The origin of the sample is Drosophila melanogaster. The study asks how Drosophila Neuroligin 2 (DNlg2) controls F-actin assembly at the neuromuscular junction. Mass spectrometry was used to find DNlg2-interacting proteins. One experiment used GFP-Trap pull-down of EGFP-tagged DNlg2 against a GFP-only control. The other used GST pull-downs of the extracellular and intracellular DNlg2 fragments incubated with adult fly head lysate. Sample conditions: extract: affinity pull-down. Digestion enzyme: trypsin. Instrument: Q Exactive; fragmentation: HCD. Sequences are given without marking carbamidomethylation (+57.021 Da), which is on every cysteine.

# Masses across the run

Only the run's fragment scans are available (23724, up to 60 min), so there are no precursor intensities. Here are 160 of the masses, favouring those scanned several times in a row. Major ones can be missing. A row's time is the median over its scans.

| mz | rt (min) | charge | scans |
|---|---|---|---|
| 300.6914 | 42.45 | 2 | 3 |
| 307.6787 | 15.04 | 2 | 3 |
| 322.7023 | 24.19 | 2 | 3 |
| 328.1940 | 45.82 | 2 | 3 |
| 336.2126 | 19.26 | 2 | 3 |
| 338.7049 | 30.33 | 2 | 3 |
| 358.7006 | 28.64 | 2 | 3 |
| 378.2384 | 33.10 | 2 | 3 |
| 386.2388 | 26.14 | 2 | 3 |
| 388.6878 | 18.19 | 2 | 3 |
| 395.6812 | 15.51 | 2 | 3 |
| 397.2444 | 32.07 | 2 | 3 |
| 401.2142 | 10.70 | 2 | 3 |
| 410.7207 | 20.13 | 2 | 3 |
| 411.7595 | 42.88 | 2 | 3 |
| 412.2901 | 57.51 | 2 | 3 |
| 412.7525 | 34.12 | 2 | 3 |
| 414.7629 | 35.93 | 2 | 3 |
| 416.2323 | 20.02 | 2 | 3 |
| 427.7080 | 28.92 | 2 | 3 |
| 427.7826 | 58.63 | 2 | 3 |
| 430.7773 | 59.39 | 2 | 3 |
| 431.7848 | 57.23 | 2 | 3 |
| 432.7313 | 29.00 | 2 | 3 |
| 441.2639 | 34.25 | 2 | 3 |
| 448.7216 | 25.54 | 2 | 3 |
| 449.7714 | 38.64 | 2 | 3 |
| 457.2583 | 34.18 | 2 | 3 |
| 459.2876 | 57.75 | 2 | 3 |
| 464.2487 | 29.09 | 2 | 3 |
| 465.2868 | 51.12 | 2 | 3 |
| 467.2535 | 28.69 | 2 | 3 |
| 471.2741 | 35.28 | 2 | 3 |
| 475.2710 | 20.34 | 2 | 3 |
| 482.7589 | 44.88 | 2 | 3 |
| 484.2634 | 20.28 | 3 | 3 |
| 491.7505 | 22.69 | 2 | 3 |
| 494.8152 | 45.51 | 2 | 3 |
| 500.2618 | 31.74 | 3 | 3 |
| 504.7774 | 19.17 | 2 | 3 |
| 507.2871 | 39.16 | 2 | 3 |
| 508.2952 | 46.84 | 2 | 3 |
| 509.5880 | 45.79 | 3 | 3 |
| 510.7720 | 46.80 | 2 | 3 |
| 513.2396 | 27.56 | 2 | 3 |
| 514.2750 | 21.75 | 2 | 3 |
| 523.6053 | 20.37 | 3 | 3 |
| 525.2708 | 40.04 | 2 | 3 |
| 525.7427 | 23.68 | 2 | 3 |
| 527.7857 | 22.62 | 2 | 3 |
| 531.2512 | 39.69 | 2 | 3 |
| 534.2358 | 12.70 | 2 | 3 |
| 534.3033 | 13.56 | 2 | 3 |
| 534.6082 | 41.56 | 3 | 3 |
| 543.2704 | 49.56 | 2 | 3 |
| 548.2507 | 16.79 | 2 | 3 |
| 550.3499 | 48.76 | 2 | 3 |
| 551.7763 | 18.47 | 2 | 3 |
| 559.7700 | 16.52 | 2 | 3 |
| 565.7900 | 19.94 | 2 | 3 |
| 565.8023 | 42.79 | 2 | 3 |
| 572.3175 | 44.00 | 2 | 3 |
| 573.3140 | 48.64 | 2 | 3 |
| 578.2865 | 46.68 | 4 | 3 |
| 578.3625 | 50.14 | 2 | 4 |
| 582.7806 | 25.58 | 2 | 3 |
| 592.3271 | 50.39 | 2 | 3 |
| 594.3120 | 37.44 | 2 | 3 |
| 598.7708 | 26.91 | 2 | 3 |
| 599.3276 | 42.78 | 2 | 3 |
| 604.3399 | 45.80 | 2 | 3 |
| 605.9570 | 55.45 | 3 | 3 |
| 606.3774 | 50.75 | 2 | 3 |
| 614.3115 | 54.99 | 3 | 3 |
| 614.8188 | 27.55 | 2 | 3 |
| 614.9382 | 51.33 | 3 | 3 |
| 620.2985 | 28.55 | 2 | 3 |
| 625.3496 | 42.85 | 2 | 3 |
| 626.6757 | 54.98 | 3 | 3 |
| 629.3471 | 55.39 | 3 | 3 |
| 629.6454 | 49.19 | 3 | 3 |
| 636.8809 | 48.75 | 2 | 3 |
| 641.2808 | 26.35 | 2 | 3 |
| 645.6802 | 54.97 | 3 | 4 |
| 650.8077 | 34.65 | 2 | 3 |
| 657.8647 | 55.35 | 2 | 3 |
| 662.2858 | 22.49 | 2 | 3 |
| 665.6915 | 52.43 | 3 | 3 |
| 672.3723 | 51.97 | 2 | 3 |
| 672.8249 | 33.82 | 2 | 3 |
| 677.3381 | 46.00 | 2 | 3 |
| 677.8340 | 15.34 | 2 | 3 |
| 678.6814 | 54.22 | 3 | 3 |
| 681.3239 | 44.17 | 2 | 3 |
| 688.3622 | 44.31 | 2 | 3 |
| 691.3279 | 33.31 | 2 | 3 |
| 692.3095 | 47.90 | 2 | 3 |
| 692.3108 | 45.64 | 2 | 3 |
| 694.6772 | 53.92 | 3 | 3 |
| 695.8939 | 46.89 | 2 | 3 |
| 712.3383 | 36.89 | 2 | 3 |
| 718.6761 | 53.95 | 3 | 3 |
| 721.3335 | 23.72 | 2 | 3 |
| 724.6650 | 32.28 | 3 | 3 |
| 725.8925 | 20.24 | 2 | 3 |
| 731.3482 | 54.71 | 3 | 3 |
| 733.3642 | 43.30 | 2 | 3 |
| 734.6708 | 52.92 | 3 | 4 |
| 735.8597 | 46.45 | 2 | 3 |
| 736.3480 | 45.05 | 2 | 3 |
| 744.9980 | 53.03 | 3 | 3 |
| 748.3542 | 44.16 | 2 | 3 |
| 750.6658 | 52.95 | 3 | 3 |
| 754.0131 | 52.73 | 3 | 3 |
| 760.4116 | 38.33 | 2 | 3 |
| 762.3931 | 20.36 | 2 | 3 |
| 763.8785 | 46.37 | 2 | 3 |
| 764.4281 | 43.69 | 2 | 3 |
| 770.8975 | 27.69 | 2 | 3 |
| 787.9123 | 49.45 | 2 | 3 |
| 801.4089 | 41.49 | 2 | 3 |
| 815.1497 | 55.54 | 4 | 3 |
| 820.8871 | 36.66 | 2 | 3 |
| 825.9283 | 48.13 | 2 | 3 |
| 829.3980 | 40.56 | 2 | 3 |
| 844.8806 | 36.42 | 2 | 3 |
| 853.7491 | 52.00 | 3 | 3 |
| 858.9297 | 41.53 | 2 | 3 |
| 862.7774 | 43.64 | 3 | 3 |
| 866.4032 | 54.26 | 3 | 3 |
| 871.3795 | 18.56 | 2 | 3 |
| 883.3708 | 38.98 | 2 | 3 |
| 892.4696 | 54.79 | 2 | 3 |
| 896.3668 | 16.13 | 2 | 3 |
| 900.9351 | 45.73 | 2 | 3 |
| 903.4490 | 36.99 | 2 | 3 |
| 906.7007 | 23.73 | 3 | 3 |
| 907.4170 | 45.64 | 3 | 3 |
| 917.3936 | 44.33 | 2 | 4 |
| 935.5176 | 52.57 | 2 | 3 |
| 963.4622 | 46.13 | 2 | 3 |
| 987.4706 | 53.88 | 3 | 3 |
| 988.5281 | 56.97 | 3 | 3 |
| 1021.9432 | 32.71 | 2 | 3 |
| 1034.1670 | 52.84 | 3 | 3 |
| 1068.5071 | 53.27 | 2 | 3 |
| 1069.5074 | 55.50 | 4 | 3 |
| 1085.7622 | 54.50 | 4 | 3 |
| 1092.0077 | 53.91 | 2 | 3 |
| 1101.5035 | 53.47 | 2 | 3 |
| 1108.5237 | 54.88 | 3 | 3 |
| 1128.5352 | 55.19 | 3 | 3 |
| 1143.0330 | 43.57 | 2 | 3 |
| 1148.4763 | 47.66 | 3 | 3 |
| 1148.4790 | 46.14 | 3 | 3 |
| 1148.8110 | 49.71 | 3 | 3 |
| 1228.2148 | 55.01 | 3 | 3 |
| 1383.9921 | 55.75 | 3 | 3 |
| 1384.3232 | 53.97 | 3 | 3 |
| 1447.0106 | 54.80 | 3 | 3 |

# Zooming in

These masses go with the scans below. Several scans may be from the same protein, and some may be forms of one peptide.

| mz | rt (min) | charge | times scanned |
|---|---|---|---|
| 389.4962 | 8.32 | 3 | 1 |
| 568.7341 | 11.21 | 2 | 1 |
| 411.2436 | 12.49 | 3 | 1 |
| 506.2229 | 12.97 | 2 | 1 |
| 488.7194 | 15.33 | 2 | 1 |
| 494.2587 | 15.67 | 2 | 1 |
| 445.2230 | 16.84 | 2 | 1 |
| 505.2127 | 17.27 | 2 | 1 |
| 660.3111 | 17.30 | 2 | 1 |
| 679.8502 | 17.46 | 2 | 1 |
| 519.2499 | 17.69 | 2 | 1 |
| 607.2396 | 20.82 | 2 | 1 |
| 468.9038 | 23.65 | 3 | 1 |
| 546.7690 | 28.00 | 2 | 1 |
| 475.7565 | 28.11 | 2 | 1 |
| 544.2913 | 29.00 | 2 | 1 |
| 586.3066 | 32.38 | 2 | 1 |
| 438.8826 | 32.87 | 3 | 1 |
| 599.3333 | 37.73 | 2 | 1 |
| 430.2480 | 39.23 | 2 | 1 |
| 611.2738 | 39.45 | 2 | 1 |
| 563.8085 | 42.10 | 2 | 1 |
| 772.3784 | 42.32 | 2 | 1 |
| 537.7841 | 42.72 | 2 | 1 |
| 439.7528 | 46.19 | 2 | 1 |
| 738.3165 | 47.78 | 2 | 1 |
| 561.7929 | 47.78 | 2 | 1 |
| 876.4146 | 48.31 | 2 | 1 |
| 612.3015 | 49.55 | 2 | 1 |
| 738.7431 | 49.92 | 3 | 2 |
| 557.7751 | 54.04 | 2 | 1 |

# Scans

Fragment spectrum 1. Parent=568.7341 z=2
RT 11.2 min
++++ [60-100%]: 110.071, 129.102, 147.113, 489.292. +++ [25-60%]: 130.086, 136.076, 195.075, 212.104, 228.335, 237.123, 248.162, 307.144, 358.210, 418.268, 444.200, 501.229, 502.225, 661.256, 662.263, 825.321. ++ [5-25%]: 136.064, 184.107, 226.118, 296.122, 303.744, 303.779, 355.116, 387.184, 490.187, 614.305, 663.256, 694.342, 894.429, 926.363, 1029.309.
Call: NPTYCGHCK (prob. 0.99)
What each peak is: 129.10 -> y(1)-H2O; 110.07 -> imm H; 147.11 -> y(1); 307.14 -> y(2); 136.08 -> imm Y; 212.10 -> b(2); 195.08 -> b(2)-NH3; 661.26 -> y(5); 501.23 -> y(4); 130.09 -> y(1)-NH3; 444.20 -> y(3); 296.12 -> b(3)-NH3; 184.11 -> a(2)

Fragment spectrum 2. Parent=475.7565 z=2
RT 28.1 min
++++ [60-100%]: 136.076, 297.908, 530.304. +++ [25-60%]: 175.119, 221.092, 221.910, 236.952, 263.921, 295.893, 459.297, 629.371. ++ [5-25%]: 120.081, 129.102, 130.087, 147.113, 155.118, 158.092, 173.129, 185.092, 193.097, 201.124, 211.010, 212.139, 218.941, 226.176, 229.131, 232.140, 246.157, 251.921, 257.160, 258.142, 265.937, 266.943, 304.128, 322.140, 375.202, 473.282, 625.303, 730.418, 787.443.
Call: YGTVGGGLAR (prob. 0.99)
What each peak is: 530.30 -> y(6); 136.08 -> imm Y; 175.12 -> y(1); 221.09 -> b(2); 629.37 -> y(7); 173.13 -> TV-CO internal; 304.13 -> b(3)-H2O; 787.44 -> y(9); 473.28 -> y(5); 258.14 -> GTV internal; 229.13 -> y(2)-NH3; 193.10 -> a(2); 158.09 -> y(1)-NH3; 730.42 -> y(8); 246.16 -> y(2); 322.14 -> b(3); 201.12 -> TV internal

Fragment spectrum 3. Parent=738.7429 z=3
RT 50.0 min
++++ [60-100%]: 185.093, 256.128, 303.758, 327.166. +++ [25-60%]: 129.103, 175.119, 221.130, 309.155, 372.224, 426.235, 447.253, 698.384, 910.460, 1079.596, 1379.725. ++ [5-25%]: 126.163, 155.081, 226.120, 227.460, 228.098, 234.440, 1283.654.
Call: (+42.01)-AAAAVATPGATVLPPSVPSAAPGAK (prob. 0.90)
What each peak is: 256.13 -> b(3); 185.09 -> b(2); 327.17 -> b(4); 129.10 -> y(1)-H2O; 372.22 -> y(4); 698.38 -> y(8); 309.16 -> b(4)-H2O; 426.24 -> b(5); 155.08 -> PG internal; 226.12 -> PGA internal

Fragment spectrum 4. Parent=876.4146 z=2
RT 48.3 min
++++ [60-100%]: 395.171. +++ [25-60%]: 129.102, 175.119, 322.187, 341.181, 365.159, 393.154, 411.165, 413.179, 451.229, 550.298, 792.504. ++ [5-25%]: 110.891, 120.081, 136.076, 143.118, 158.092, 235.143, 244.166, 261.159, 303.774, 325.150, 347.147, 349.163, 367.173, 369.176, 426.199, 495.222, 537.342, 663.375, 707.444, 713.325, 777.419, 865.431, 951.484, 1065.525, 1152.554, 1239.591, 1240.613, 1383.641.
Call: (-17.03)-QSGLGSSSNSSNLVEFR (prob. 0.99)
What each peak is: 322.19 -> y(2); 175.12 -> y(1); 341.18 -> a(4); 451.23 -> y(3); 550.30 -> y(4); 951.48 -> y(8); 369.18 -> b(4); 1239.59 -> y(11); 1065.53 -> y(9); 120.08 -> imm F; 426.20 -> b(5); 1152.55 -> y(10); 663.38 -> y(5); 777.42 -> y(6); 1383.64 -> y(13); 158.09 -> y(1)-NH3; 495.22 -> b(6)-H2O

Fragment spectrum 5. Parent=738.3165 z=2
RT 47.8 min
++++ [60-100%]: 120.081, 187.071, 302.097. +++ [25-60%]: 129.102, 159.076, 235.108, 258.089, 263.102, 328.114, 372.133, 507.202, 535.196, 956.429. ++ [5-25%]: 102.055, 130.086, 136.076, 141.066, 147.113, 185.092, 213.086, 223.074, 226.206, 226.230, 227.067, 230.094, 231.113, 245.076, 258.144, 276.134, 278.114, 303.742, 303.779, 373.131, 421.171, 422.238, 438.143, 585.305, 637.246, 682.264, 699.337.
Call: GEDFAPCNYFQK (prob. 0.99)
What each peak is: 120.08 -> imm F; 187.07 -> b(2); 302.10 -> b(3); 235.11 -> DF-CO internal; 372.13 -> PCN internal; 159.08 -> a(2); 956.43 -> y(7); 535.20 -> PCNY internal; 258.09 -> PC internal; 129.10 -> y(1)-H2O; 263.10 -> DF internal; 258.14 -> y(2)-NH3; 438.14 -> CNY internal; 585.31 -> y(4); 245.08 -> ED internal; 147.11 -> y(1); 422.24 -> y(3); 699.34 -> y(5); 278.11 -> NY internal; 130.09 -> y(1)-NH3; 102.06 -> imm E; 136.08 -> imm Y; 682.26 -> PCNYF internal; 276.13 -> FQ internal; 227.07 -> ED-H2O internal; 230.09 -> PC-CO internal

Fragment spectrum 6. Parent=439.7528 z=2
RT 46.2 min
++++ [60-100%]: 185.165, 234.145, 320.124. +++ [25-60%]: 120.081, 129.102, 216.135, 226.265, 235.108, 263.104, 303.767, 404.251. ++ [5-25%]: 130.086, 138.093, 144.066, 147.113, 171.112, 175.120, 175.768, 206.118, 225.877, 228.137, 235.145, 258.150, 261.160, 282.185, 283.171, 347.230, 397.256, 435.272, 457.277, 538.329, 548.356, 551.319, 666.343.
Call: LVDFGLSK (prob. 0.99)
What each peak is: 185.17 -> a(2); 320.12 -> DFG internal; 234.15 -> y(2); 129.10 -> y(1)-H2O; 120.08 -> imm F; 404.25 -> y(4); 216.14 -> y(2)-H2O; 551.32 -> y(5); 666.34 -> y(6); 147.11 -> y(1); 347.23 -> y(3); 130.09 -> y(1)-NH3

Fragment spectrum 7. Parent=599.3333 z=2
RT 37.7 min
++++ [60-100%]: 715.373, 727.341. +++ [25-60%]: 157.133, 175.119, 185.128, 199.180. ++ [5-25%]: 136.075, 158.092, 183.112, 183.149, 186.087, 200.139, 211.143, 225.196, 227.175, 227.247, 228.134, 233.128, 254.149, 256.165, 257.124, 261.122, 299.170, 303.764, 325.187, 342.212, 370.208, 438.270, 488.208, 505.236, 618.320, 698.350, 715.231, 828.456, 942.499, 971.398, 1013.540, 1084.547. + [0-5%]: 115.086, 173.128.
Call: LAANLPLNSER (prob. 0.99)
What each peak is: 715.37 -> y(6); 185.13 -> b(2); 175.12 -> y(1); 157.13 -> a(2); 325.19 -> NLP internal; 186.09 -> AN internal; 257.12 -> AAN internal; 828.46 -> y(7); 183.15 -> LP-CO internal; 1013.54 -> y(9); 370.21 -> b(4); 942.50 -> y(8); 618.32 -> y(5); 698.35 -> y(6)-NH3; 211.14 -> LP internal; 158.09 -> y(1)-NH3; 438.27 -> NLPL internal; 505.24 -> y(4); 488.21 -> y(4)-NH3; 256.17 -> b(3); 342.21 -> a(4); 299.17 -> ANL internal; 200.14 -> NL-CO internal; 228.13 -> NL internal

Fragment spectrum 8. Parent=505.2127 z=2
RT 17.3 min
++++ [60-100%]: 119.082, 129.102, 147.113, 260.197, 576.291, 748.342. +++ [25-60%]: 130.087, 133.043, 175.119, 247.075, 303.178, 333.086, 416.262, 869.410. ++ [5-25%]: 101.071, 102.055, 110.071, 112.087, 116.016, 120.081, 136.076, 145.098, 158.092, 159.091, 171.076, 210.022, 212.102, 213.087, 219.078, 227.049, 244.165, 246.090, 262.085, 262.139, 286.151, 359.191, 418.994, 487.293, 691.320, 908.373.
Call: TCGDCLGAR (prob. 0.99)
What each peak is: 748.34 -> y(7); 576.29 -> y(5); 175.12 -> y(1); 133.04 -> imm C(cam); 303.18 -> y(3); 333.09 -> CGD internal; 416.26 -> y(4); 691.32 -> y(6); 286.15 -> y(3)-NH3; 158.09 -> y(1)-NH3; 908.37 -> y(8); 262.09 -> b(2); 112.09 -> imm R-NH3

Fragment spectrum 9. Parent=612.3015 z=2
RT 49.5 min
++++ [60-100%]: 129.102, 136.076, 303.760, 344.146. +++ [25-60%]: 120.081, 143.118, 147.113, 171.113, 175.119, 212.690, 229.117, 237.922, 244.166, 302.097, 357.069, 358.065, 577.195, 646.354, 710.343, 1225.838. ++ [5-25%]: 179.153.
Call: IDDAVFATM(+15.99)PK (prob. 0.99)
What each peak is: 129.10 -> y(1)-H2O; 344.15 -> b(3); 302.10 -> DDA internal; 244.17 -> y(2); 147.11 -> y(1); 120.08 -> imm F; 646.35 -> y(6)-CH4SO; 710.34 -> y(6); 229.12 -> b(2)

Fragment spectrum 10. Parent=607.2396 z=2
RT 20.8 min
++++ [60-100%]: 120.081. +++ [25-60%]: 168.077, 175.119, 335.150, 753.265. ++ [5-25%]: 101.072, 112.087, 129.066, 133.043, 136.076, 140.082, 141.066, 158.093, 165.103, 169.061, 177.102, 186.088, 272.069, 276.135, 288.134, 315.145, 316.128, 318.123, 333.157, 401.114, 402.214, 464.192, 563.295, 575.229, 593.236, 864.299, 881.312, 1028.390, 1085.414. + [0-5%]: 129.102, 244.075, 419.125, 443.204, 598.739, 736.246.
Call: QGFQCEECR (prob. 0.99)
What each peak is: 120.08 -> imm F; 753.27 -> y(5); 335.15 -> y(2); 168.08 -> b(2)-H2O; 175.12 -> y(1); 864.30 -> y(6)-NH3; 158.09 -> a(2); 464.19 -> y(3); 101.07 -> a(1); 593.24 -> y(4); 316.13 -> b(3)-NH3; 318.12 -> y(2)-NH3; 333.16 -> b(3); 133.04 -> imm C(cam); 186.09 -> b(2); 1028.39 -> y(7); 1085.41 -> y(8); 575.23 -> y(4)-H2O; 276.14 -> FQ internal; 169.06 -> b(2)-NH3; 315.15 -> b(3)-H2O; 401.11 -> CEE-H2O internal; 112.09 -> imm R-NH3; 419.13 -> CEE internal; 736.25 -> y(5)-NH3; 443.20 -> b(4)-H2O

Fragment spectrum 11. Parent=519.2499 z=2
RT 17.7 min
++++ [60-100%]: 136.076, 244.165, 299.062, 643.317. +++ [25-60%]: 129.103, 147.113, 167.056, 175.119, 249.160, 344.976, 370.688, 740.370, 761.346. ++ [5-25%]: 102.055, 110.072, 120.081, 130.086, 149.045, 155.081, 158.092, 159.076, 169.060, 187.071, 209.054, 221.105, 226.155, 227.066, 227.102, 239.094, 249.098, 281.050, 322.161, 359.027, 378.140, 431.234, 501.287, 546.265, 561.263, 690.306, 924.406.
Call: IYAEEQER (prob. 0.99)
What each peak is: 136.08 -> imm Y; 175.12 -> y(1); 761.35 -> y(6); 249.16 -> a(2); 924.41 -> y(7); 690.31 -> y(5); 158.09 -> y(1)-NH3; 561.26 -> y(4); 102.06 -> imm E

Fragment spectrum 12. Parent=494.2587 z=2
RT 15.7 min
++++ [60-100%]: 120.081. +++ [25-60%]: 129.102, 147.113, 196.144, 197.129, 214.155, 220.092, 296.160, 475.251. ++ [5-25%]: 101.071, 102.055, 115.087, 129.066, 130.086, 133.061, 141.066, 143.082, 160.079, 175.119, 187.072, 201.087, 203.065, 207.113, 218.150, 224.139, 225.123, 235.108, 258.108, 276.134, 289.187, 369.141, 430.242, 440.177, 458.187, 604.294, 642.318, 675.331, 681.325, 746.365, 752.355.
Call: QLAAEGEAAK (prob. 0.99)
What each peak is: 129.10 -> y(1)-H2O; 147.11 -> y(1); 214.16 -> a(2); 475.25 -> y(5); 296.16 -> b(3)-NH3; 289.19 -> y(3); 218.15 -> y(2); 258.11 -> AEG internal; 130.09 -> y(1)-NH3; 746.37 -> y(8); 675.33 -> y(7); 604.29 -> y(6); 224.14 -> b(2)-H2O; 681.33 -> b(7)-H2O; 101.07 -> a(1); 752.36 -> b(8)-H2O; 225.12 -> b(2)-NH3; 102.06 -> imm E

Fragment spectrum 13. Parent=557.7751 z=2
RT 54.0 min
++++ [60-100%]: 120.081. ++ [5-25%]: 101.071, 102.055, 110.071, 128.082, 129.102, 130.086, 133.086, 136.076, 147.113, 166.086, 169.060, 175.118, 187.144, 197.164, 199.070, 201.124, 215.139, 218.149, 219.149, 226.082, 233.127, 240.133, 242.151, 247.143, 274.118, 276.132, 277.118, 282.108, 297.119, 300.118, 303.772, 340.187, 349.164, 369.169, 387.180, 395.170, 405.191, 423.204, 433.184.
Call: no confident match

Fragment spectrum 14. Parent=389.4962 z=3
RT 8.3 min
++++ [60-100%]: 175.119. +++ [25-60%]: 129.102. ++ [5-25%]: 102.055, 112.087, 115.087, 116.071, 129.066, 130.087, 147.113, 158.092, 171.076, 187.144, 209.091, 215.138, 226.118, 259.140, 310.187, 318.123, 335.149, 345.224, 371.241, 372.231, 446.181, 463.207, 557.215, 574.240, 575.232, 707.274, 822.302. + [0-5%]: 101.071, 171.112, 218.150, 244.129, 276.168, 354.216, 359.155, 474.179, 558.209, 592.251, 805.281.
Call: TDKDDEQCR (prob. 0.99)
What each peak is: 175.12 -> y(1); 158.09 -> y(1)-NH3; 446.18 -> y(3)-NH3; 335.15 -> y(2); 463.21 -> y(3); 822.30 -> y(6); 557.22 -> b(5)-H2O; 575.23 -> b(5); 574.24 -> y(4)-H2O; 102.06 -> imm E; 112.09 -> imm R-NH3; 318.12 -> y(2)-NH3; 707.27 -> y(5); 592.25 -> y(4); 359.16 -> DKD internal; 805.28 -> y(6)-NH3; 101.07 -> imm Q; 244.13 -> DK internal; 474.18 -> DKDD internal; 558.21 -> b(5)-NH3

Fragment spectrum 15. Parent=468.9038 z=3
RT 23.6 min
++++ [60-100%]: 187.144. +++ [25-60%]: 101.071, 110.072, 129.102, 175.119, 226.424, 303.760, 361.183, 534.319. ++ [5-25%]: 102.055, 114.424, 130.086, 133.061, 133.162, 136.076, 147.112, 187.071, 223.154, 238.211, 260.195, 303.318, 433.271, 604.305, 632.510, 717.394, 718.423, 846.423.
Call: TIADGTEIKDGER (prob. 0.90)
What each peak is: 187.14 -> a(2); 361.18 -> y(3); 175.12 -> y(1); 102.06 -> imm E; 604.31 -> y(5); 717.39 -> y(6); 846.42 -> y(7)

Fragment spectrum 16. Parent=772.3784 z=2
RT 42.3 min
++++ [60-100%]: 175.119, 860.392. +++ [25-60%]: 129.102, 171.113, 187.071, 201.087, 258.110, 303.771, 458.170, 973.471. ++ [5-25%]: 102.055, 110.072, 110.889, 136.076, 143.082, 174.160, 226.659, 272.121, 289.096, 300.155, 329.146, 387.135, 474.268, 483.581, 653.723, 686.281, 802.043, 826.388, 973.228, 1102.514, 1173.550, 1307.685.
Call: LGEAAELPCEAIDR (prob. 0.99)
What each peak is: 860.39 -> y(7); 175.12 -> y(1); 171.11 -> b(2); 258.11 -> GEA internal; 201.09 -> EA internal; 187.07 -> GE internal; 973.47 -> y(8); 458.17 -> PCEA internal; 300.16 -> b(3); 1102.51 -> y(9); 1173.55 -> y(10); 474.27 -> y(4); 143.08 -> AA internal; 102.06 -> imm E; 387.14 -> PCE internal; 272.12 -> EAA internal; 329.15 -> GEAA internal; 686.28 -> PCEAID internal

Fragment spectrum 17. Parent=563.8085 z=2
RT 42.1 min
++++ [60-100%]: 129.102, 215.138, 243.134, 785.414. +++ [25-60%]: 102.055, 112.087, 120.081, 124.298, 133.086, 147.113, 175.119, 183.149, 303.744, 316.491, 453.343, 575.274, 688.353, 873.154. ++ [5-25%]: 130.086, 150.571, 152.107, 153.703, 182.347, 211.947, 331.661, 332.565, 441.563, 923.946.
Call: LEVPLAAEER (prob. 0.90)
What each peak is: 785.41 -> y(7); 243.13 -> b(2); 215.14 -> a(2); 575.27 -> y(5); 175.12 -> y(1); 112.09 -> imm R-NH3; 102.06 -> imm E; 688.35 -> y(6)

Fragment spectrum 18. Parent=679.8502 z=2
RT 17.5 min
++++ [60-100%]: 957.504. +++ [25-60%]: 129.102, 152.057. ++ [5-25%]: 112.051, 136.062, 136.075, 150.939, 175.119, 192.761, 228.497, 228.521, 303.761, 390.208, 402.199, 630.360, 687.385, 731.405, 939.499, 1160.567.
Call: KASDPETPTSVAR (prob. 0.90)
What each peak is: 957.50 -> y(9); 402.20 -> b(4); 731.41 -> y(7); 630.36 -> y(6); 175.12 -> y(1)

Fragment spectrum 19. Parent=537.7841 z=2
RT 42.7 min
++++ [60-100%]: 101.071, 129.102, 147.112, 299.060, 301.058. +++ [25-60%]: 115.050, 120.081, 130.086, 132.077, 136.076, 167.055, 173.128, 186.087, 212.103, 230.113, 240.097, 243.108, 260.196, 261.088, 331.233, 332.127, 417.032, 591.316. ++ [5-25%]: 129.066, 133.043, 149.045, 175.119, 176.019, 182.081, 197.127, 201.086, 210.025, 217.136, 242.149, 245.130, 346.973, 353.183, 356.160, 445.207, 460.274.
Call: GGQQLMEALK (prob. 0.99)
What each peak is: 129.10 -> y(1)-H2O; 147.11 -> y(1); 101.07 -> imm Q; 115.05 -> b(2); 332.13 -> MEA internal; 130.09 -> y(1)-NH3; 331.23 -> y(3); 260.20 -> y(2); 243.11 -> b(3); 591.32 -> y(5); 460.27 -> y(4); 445.21 -> LMEA internal

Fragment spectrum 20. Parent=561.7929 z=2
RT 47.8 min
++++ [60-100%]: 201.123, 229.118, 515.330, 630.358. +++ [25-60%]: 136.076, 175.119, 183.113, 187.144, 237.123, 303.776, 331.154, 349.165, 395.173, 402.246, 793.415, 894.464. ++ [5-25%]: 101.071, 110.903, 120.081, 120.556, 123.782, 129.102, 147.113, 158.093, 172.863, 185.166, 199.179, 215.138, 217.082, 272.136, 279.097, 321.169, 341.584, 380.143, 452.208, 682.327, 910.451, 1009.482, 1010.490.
Call: LDTYDILNR (prob. 0.99)
What each peak is: 515.33 -> y(4); 630.36 -> y(5); 229.12 -> b(2); 201.12 -> a(2); 175.12 -> y(1); 894.46 -> y(7); 136.08 -> imm Y; 402.25 -> y(3); 793.42 -> y(6); 272.14 -> y(2)-NH3; 380.14 -> DTY internal; 217.08 -> DT internal; 158.09 -> y(1)-NH3; 279.10 -> YD internal

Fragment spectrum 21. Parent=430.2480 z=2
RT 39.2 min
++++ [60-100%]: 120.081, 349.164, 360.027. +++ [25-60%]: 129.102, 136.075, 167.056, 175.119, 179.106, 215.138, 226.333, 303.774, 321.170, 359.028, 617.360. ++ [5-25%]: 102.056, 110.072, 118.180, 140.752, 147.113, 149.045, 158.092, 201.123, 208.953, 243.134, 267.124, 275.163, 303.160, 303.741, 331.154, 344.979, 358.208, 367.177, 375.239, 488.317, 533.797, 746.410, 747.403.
Call: LEEISLR (prob. 0.90)
What each peak is: 175.12 -> y(1); 215.14 -> a(2); 617.36 -> y(5); 375.24 -> y(3); 243.13 -> b(2); 488.32 -> y(4); 746.41 -> y(6); 158.09 -> y(1)-NH3; 358.21 -> y(3)-NH3; 102.06 -> imm E

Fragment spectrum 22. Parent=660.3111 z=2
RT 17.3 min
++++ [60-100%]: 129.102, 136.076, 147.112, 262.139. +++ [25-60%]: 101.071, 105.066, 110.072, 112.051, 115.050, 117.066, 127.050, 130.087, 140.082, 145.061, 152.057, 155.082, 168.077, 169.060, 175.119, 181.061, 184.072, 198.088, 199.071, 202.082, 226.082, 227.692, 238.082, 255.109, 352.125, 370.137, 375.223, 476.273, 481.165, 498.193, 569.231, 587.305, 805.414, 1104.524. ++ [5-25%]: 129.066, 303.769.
Call: QGGGSEAEQTIDK (prob. 0.90)
What each peak is: 262.14 -> y(2); 129.10 -> y(1)-H2O; 147.11 -> y(1); 130.09 -> y(1)-NH3; 101.07 -> a(1); 476.27 -> y(4); 375.22 -> y(3); 169.06 -> b(2)-NH3; 184.07 -> GGS-H2O internal; 370.14 -> b(5)-NH3; 569.23 -> b(7)-H2O; 226.08 -> b(3)-NH3; 498.19 -> b(6)-H2O; 587.31 -> y(5)-NH3; 168.08 -> b(2)-H2O; 202.08 -> GGS internal

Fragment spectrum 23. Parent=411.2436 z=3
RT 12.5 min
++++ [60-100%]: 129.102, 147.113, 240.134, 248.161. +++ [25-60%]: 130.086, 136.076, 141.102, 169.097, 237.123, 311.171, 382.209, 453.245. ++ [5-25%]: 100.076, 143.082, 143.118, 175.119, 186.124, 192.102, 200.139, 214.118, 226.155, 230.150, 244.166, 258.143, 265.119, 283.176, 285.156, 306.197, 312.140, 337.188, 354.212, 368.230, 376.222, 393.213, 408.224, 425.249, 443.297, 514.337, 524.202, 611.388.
Call: PAAAAAPAPAAKPK (prob. 0.99)
What each peak is: 129.10 -> y(1)-H2O; 147.11 -> y(1); 240.13 -> b(3); 169.10 -> b(2); 130.09 -> y(1)-NH3; 453.25 -> b(6); 141.10 -> a(2); 382.21 -> b(5); 311.17 -> b(4); 244.17 -> y(2); 200.14 -> AK internal; 611.39 -> y(6); 368.23 -> PAAK internal; 514.34 -> y(5); 425.25 -> a(6); 214.12 -> AAA internal; 354.21 -> a(5); 408.22 -> PAPAA internal; 143.08 -> AA internal; 285.16 -> AAAA internal; 226.16 -> y(2)-H2O; 283.18 -> a(4); 306.20 -> y(6)++; 337.19 -> APAP internal; 443.30 -> y(4)

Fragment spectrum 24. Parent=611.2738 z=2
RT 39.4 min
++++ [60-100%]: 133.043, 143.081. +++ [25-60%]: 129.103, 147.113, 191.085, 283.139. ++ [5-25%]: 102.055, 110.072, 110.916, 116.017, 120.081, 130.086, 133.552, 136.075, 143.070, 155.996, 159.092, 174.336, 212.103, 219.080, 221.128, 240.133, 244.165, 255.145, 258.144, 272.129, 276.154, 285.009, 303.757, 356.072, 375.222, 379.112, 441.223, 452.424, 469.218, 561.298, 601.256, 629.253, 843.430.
Call: SMCPNAWVEK (prob. 0.99)
What each peak is: 133.04 -> imm C(cam); 191.09 -> a(2); 283.14 -> PNA internal; 129.10 -> y(1)-H2O; 147.11 -> y(1); 843.43 -> y(7); 469.22 -> PNAW internal; 375.22 -> y(3); 276.15 -> y(2); 258.14 -> y(2)-H2O; 561.30 -> y(4); 219.08 -> b(2); 130.09 -> y(1)-NH3; 159.09 -> imm W; 102.06 -> imm E; 379.11 -> b(3)

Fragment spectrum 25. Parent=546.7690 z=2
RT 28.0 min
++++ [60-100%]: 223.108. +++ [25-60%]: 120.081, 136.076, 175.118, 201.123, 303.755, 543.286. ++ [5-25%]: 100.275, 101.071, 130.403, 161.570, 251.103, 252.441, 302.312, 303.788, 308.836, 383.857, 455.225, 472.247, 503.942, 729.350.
Call: SYIADAPAER (prob. 0.99)
What each peak is: 223.11 -> a(2); 543.29 -> y(5); 136.08 -> imm Y; 175.12 -> y(1); 729.35 -> y(7); 251.10 -> b(2); 455.23 -> y(4)-NH3; 472.25 -> y(4)

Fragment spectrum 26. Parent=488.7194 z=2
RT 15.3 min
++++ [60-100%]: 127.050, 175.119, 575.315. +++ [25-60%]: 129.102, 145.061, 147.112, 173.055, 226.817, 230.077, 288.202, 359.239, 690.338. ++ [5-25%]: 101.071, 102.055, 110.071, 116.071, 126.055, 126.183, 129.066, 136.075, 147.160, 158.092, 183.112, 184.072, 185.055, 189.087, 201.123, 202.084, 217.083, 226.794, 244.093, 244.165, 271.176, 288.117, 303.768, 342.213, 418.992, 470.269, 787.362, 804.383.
Call: GDNDSEALR (prob. 0.99)
What each peak is: 175.12 -> y(1); 575.32 -> y(5); 359.24 -> y(3); 173.06 -> b(2); 145.06 -> a(2); 288.20 -> y(2); 230.08 -> DN internal; 690.34 -> y(6); 158.09 -> y(1)-NH3; 787.36 -> y(7)-NH3; 217.08 -> SE internal; 342.21 -> y(3)-NH3; 470.27 -> y(4)-H2O; 271.18 -> y(2)-NH3; 102.06 -> imm E; 804.38 -> y(7); 189.09 -> SE-CO internal; 202.08 -> DN-CO internal; 288.12 -> SEA internal

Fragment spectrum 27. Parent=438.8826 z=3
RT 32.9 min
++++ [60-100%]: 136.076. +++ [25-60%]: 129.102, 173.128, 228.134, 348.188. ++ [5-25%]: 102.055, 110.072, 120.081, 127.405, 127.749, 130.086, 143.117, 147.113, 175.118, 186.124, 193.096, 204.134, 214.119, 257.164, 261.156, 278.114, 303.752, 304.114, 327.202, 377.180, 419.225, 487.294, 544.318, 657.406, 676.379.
Call: INVYYNEASGGK (prob. 0.99)
What each peak is: 136.08 -> imm Y; 228.13 -> b(2); 129.10 -> y(1)-H2O; 348.19 -> y(4); 261.16 -> y(3); 147.11 -> y(1); 327.20 -> b(3); 130.09 -> y(1)-NH3; 204.13 -> y(2); 186.12 -> y(2)-H2O; 419.23 -> y(5); 102.06 -> imm E; 377.18 -> NVY internal; 278.11 -> YN internal; 214.12 -> NV internal

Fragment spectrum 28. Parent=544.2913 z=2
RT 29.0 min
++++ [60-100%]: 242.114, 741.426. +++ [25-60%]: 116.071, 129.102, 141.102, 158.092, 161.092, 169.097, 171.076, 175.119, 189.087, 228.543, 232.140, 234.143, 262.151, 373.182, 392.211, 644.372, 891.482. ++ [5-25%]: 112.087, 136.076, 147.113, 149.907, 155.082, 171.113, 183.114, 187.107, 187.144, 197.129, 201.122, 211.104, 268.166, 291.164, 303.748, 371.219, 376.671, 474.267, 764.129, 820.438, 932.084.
Call: TSASPGIIEGR (prob. 0.99)
What each peak is: 741.43 -> y(7); 242.11 -> b(3)-H2O; 175.12 -> y(1); 171.08 -> b(2)-H2O; 232.14 -> y(2); 644.37 -> y(6); 161.09 -> a(2); 189.09 -> b(2); 158.09 -> y(1)-NH3; 268.17 -> PGI internal; 474.27 -> y(4); 112.09 -> imm R-NH3; 371.22 -> y(7)++; 155.08 -> PG internal; 171.11 -> GI internal

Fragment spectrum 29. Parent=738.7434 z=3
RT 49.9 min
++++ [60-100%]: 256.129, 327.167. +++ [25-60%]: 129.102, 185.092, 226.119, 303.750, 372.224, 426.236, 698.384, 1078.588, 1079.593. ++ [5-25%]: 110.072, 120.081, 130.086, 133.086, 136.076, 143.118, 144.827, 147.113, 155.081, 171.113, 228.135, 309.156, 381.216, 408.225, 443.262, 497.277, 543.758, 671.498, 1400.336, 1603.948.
The same precursor as scan 3 and at about the same time. Recurring here: that scan's b(2), b(3), b(4), b(5), y(4) and y(8).
Call: (+42.01)-AAAAVATPGATVLPPSVPSAAPGAK (prob. 0.90)
What each peak is: 327.17 -> b(4); 256.13 -> b(3); 185.09 -> b(2); 129.10 -> y(1)-H2O; 698.38 -> y(8); 1079.59 -> y(12) iso1; 426.24 -> b(5); 372.22 -> y(4); 1078.59 -> y(12); 226.12 -> PGA internal; 309.16 -> b(4)-H2O; 147.11 -> y(1); 130.09 -> y(1)-NH3; 228.14 -> a(3); 381.22 -> PPSV internal; 143.12 -> AV-CO internal; 408.23 -> b(5)-H2O; 171.11 -> AV internal; 155.08 -> PG internal; 443.26 -> y(5); 497.28 -> b(6)

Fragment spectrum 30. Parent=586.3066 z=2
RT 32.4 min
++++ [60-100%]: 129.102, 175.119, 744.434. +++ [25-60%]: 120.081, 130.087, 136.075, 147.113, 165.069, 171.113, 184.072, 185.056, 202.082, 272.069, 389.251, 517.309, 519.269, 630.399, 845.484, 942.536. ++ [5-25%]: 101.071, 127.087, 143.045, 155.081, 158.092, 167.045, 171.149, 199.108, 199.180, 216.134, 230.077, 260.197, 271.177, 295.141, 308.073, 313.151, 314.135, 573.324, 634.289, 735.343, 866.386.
Call: NDPTNLQTLR (prob. 0.99)
What each peak is: 175.12 -> y(1); 744.43 -> y(6); 942.54 -> y(8); 845.48 -> y(7); 630.40 -> y(5); 202.08 -> a(2); 389.25 -> y(3); 517.31 -> y(4); 158.09 -> y(1)-NH3; 230.08 -> b(2); 101.07 -> imm Q; 314.14 -> DPT internal; 271.18 -> y(2)-NH3; 313.15 -> PTN internal; 295.14 -> PTN-H2O internal

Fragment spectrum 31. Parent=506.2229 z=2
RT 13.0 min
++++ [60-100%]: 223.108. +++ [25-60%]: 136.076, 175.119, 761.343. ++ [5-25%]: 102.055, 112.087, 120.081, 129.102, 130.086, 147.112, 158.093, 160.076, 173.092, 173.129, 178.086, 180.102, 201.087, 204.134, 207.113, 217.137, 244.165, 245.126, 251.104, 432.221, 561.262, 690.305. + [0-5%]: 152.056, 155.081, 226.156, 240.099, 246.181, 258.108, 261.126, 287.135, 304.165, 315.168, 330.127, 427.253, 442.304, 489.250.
Call: SYAEEQER (prob. 0.99)
What each peak is: 223.11 -> a(2); 136.08 -> imm Y; 761.34 -> y(6); 175.12 -> y(1); 561.26 -> y(4); 251.10 -> b(2); 158.09 -> y(1)-NH3; 690.31 -> y(5); 102.06 -> imm E; 432.22 -> y(3); 173.09 -> AE-CO internal; 201.09 -> AE internal; 112.09 -> imm R-NH3; 330.13 -> AEE internal; 287.14 -> y(2)-NH3; 240.10 -> EQ-H2O internal; 304.17 -> y(2); 258.11 -> EQ internal

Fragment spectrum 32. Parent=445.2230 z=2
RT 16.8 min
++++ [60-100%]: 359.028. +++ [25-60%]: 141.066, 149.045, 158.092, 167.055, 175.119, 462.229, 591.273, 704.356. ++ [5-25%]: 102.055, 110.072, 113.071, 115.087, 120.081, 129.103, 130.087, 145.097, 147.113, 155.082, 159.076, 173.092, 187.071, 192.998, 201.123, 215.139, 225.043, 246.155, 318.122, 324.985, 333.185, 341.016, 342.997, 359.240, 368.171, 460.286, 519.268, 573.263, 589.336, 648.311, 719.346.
Call: NADETLAR (prob. 0.99)
What each peak is: 175.12 -> y(1); 158.09 -> a(2); 704.36 -> y(6); 460.29 -> y(4); 589.34 -> y(5); 246.16 -> y(2); 359.24 -> y(3); 102.06 -> imm E

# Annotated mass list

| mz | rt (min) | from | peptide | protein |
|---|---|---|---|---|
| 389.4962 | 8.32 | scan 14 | TDKDDEQCR | Rpn13 |
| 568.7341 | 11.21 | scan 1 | NPTYCGHCK | inaC |
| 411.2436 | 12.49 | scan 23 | PAAAAAPAPAAKPK | Mitofilin |
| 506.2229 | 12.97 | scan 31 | SYAEEQER | Glt |
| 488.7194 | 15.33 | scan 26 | GDNDSEALR | Mitofilin |
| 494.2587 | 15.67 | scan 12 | QLAAEGEAAK | ND-B14.5A |
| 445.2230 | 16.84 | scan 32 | NADETLAR | Uncharacterized protein, isoform D (Q86BI9) |
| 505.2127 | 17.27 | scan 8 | TCGDCLGAR | PlexA |
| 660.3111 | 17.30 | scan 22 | QGGGSEAEQTIDK | Uncharacterized protein, isoform D (Q86BI9) |
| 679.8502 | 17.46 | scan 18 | KASDPETPTSVAR | Rpn13 |
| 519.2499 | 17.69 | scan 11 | IYAEEQER | Glt |
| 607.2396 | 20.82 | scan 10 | QGFQCEECR | inaC |
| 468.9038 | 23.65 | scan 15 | TIADGTEIKDGER | beta'COP |
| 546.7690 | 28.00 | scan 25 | SYIADAPAER | Uncharacterized protein, isoform D (Q86BI9) |
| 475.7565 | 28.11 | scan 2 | YGTVGGGLAR | Glt |
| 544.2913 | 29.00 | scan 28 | TSASPGIIEGR | PlexA |
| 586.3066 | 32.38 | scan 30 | NDPTNLQTLR | chp |
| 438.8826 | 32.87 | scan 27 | INVYYNEASGGK | betaTub56D |
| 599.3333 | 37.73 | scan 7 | LAANLPLNSER | beta'COP |
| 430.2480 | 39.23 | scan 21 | LEEISLR | chp |
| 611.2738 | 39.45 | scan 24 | SMCPNAWVEK | Cytochrome c oxidase subunit 6B1 (C1C592) |
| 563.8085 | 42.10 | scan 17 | LEVPLAAEER | Uncharacterized protein, isoform D (Q86BI9) |
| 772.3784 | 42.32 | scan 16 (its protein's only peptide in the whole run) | LGEAAELPCEAIDR | bdl (rests on one peptide) |
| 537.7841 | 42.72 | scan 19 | GGQQLMEALK | chp |
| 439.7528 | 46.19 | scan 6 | LVDFGLSK | inaC |
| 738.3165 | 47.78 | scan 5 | GEDFAPCNYFQK | Cytochrome c oxidase subunit 6B1 (C1C592) |
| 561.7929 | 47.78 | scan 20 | LDTYDILNR | Mitofilin |
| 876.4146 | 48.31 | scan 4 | (-17.03)-QSGLGSSSNSSNLVEFR | Rpn13 |
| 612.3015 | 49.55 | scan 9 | IDDAVFATM(+15.99)PK | chp |
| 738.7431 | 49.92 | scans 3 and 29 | (+42.01)-AAAAVATPGATVLPPSVPSAAPGAK | inaC |
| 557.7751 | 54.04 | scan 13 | unlabelled | - |

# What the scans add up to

- Scans 1, 3, 6, 10 and 29: 4 peptides of Protein kinase C, eye isozyme (inaC, P13677). These scans cover residues 2-26, 81-89, 98-106 and 511-518 of its 700 residues.
- Scans 2, 11 and 31: 3 peptides of Glutactin (Glt, P33438). These scans cover residues 92-101, 882-889 and 927-934 of its 1026 residues.
- Scans 4, 14 and 18: 3 peptides of Proteasomal ubiquitin receptor ADRM1 homolog (Rpn13, Q7K2G1). These scans cover residues 5-21, 108-116 and 361-373 of its 389 residues.
- Scans 5 and 24: 2 peptides of Cytochrome c oxidase subunit 6B1 (CG14235-RA, C1C592). These scans cover residues 85-96 and 100-109 of its 123 residues.
- Scans 7 and 15: 2 peptides of Coatomer subunit beta' (beta'COP, O62621). These scans cover residues 330-342 and 825-835 of its 914 residues.
- Scans 8 and 28: 2 peptides of Plexin A, isoform A (PlexA, Q9V491). These scans cover residues 528-536 and 1033-1043 of its 1945 residues.
- Scans 9, 19, 21 and 30: 4 peptides of Chaoptin (chp, P12024). These scans cover residues 412-421, 578-584, 893-903 and 1276-1285 of its 1315 residues.
- Scans 17, 22, 25 and 32: 4 peptides of Uncharacterized protein, isoform D (Dmel\CG18135, Q86BI9). These scans cover residues 177-186, 414-421, 464-473 and 596-608 of its 770 residues.
- Scans 20, 23 and 26: 3 peptides of MICOS complex subunit Mic60 (Mitofilin, P91928). These scans cover residues 202-215, 426-434 and 671-679 of its 739 residues.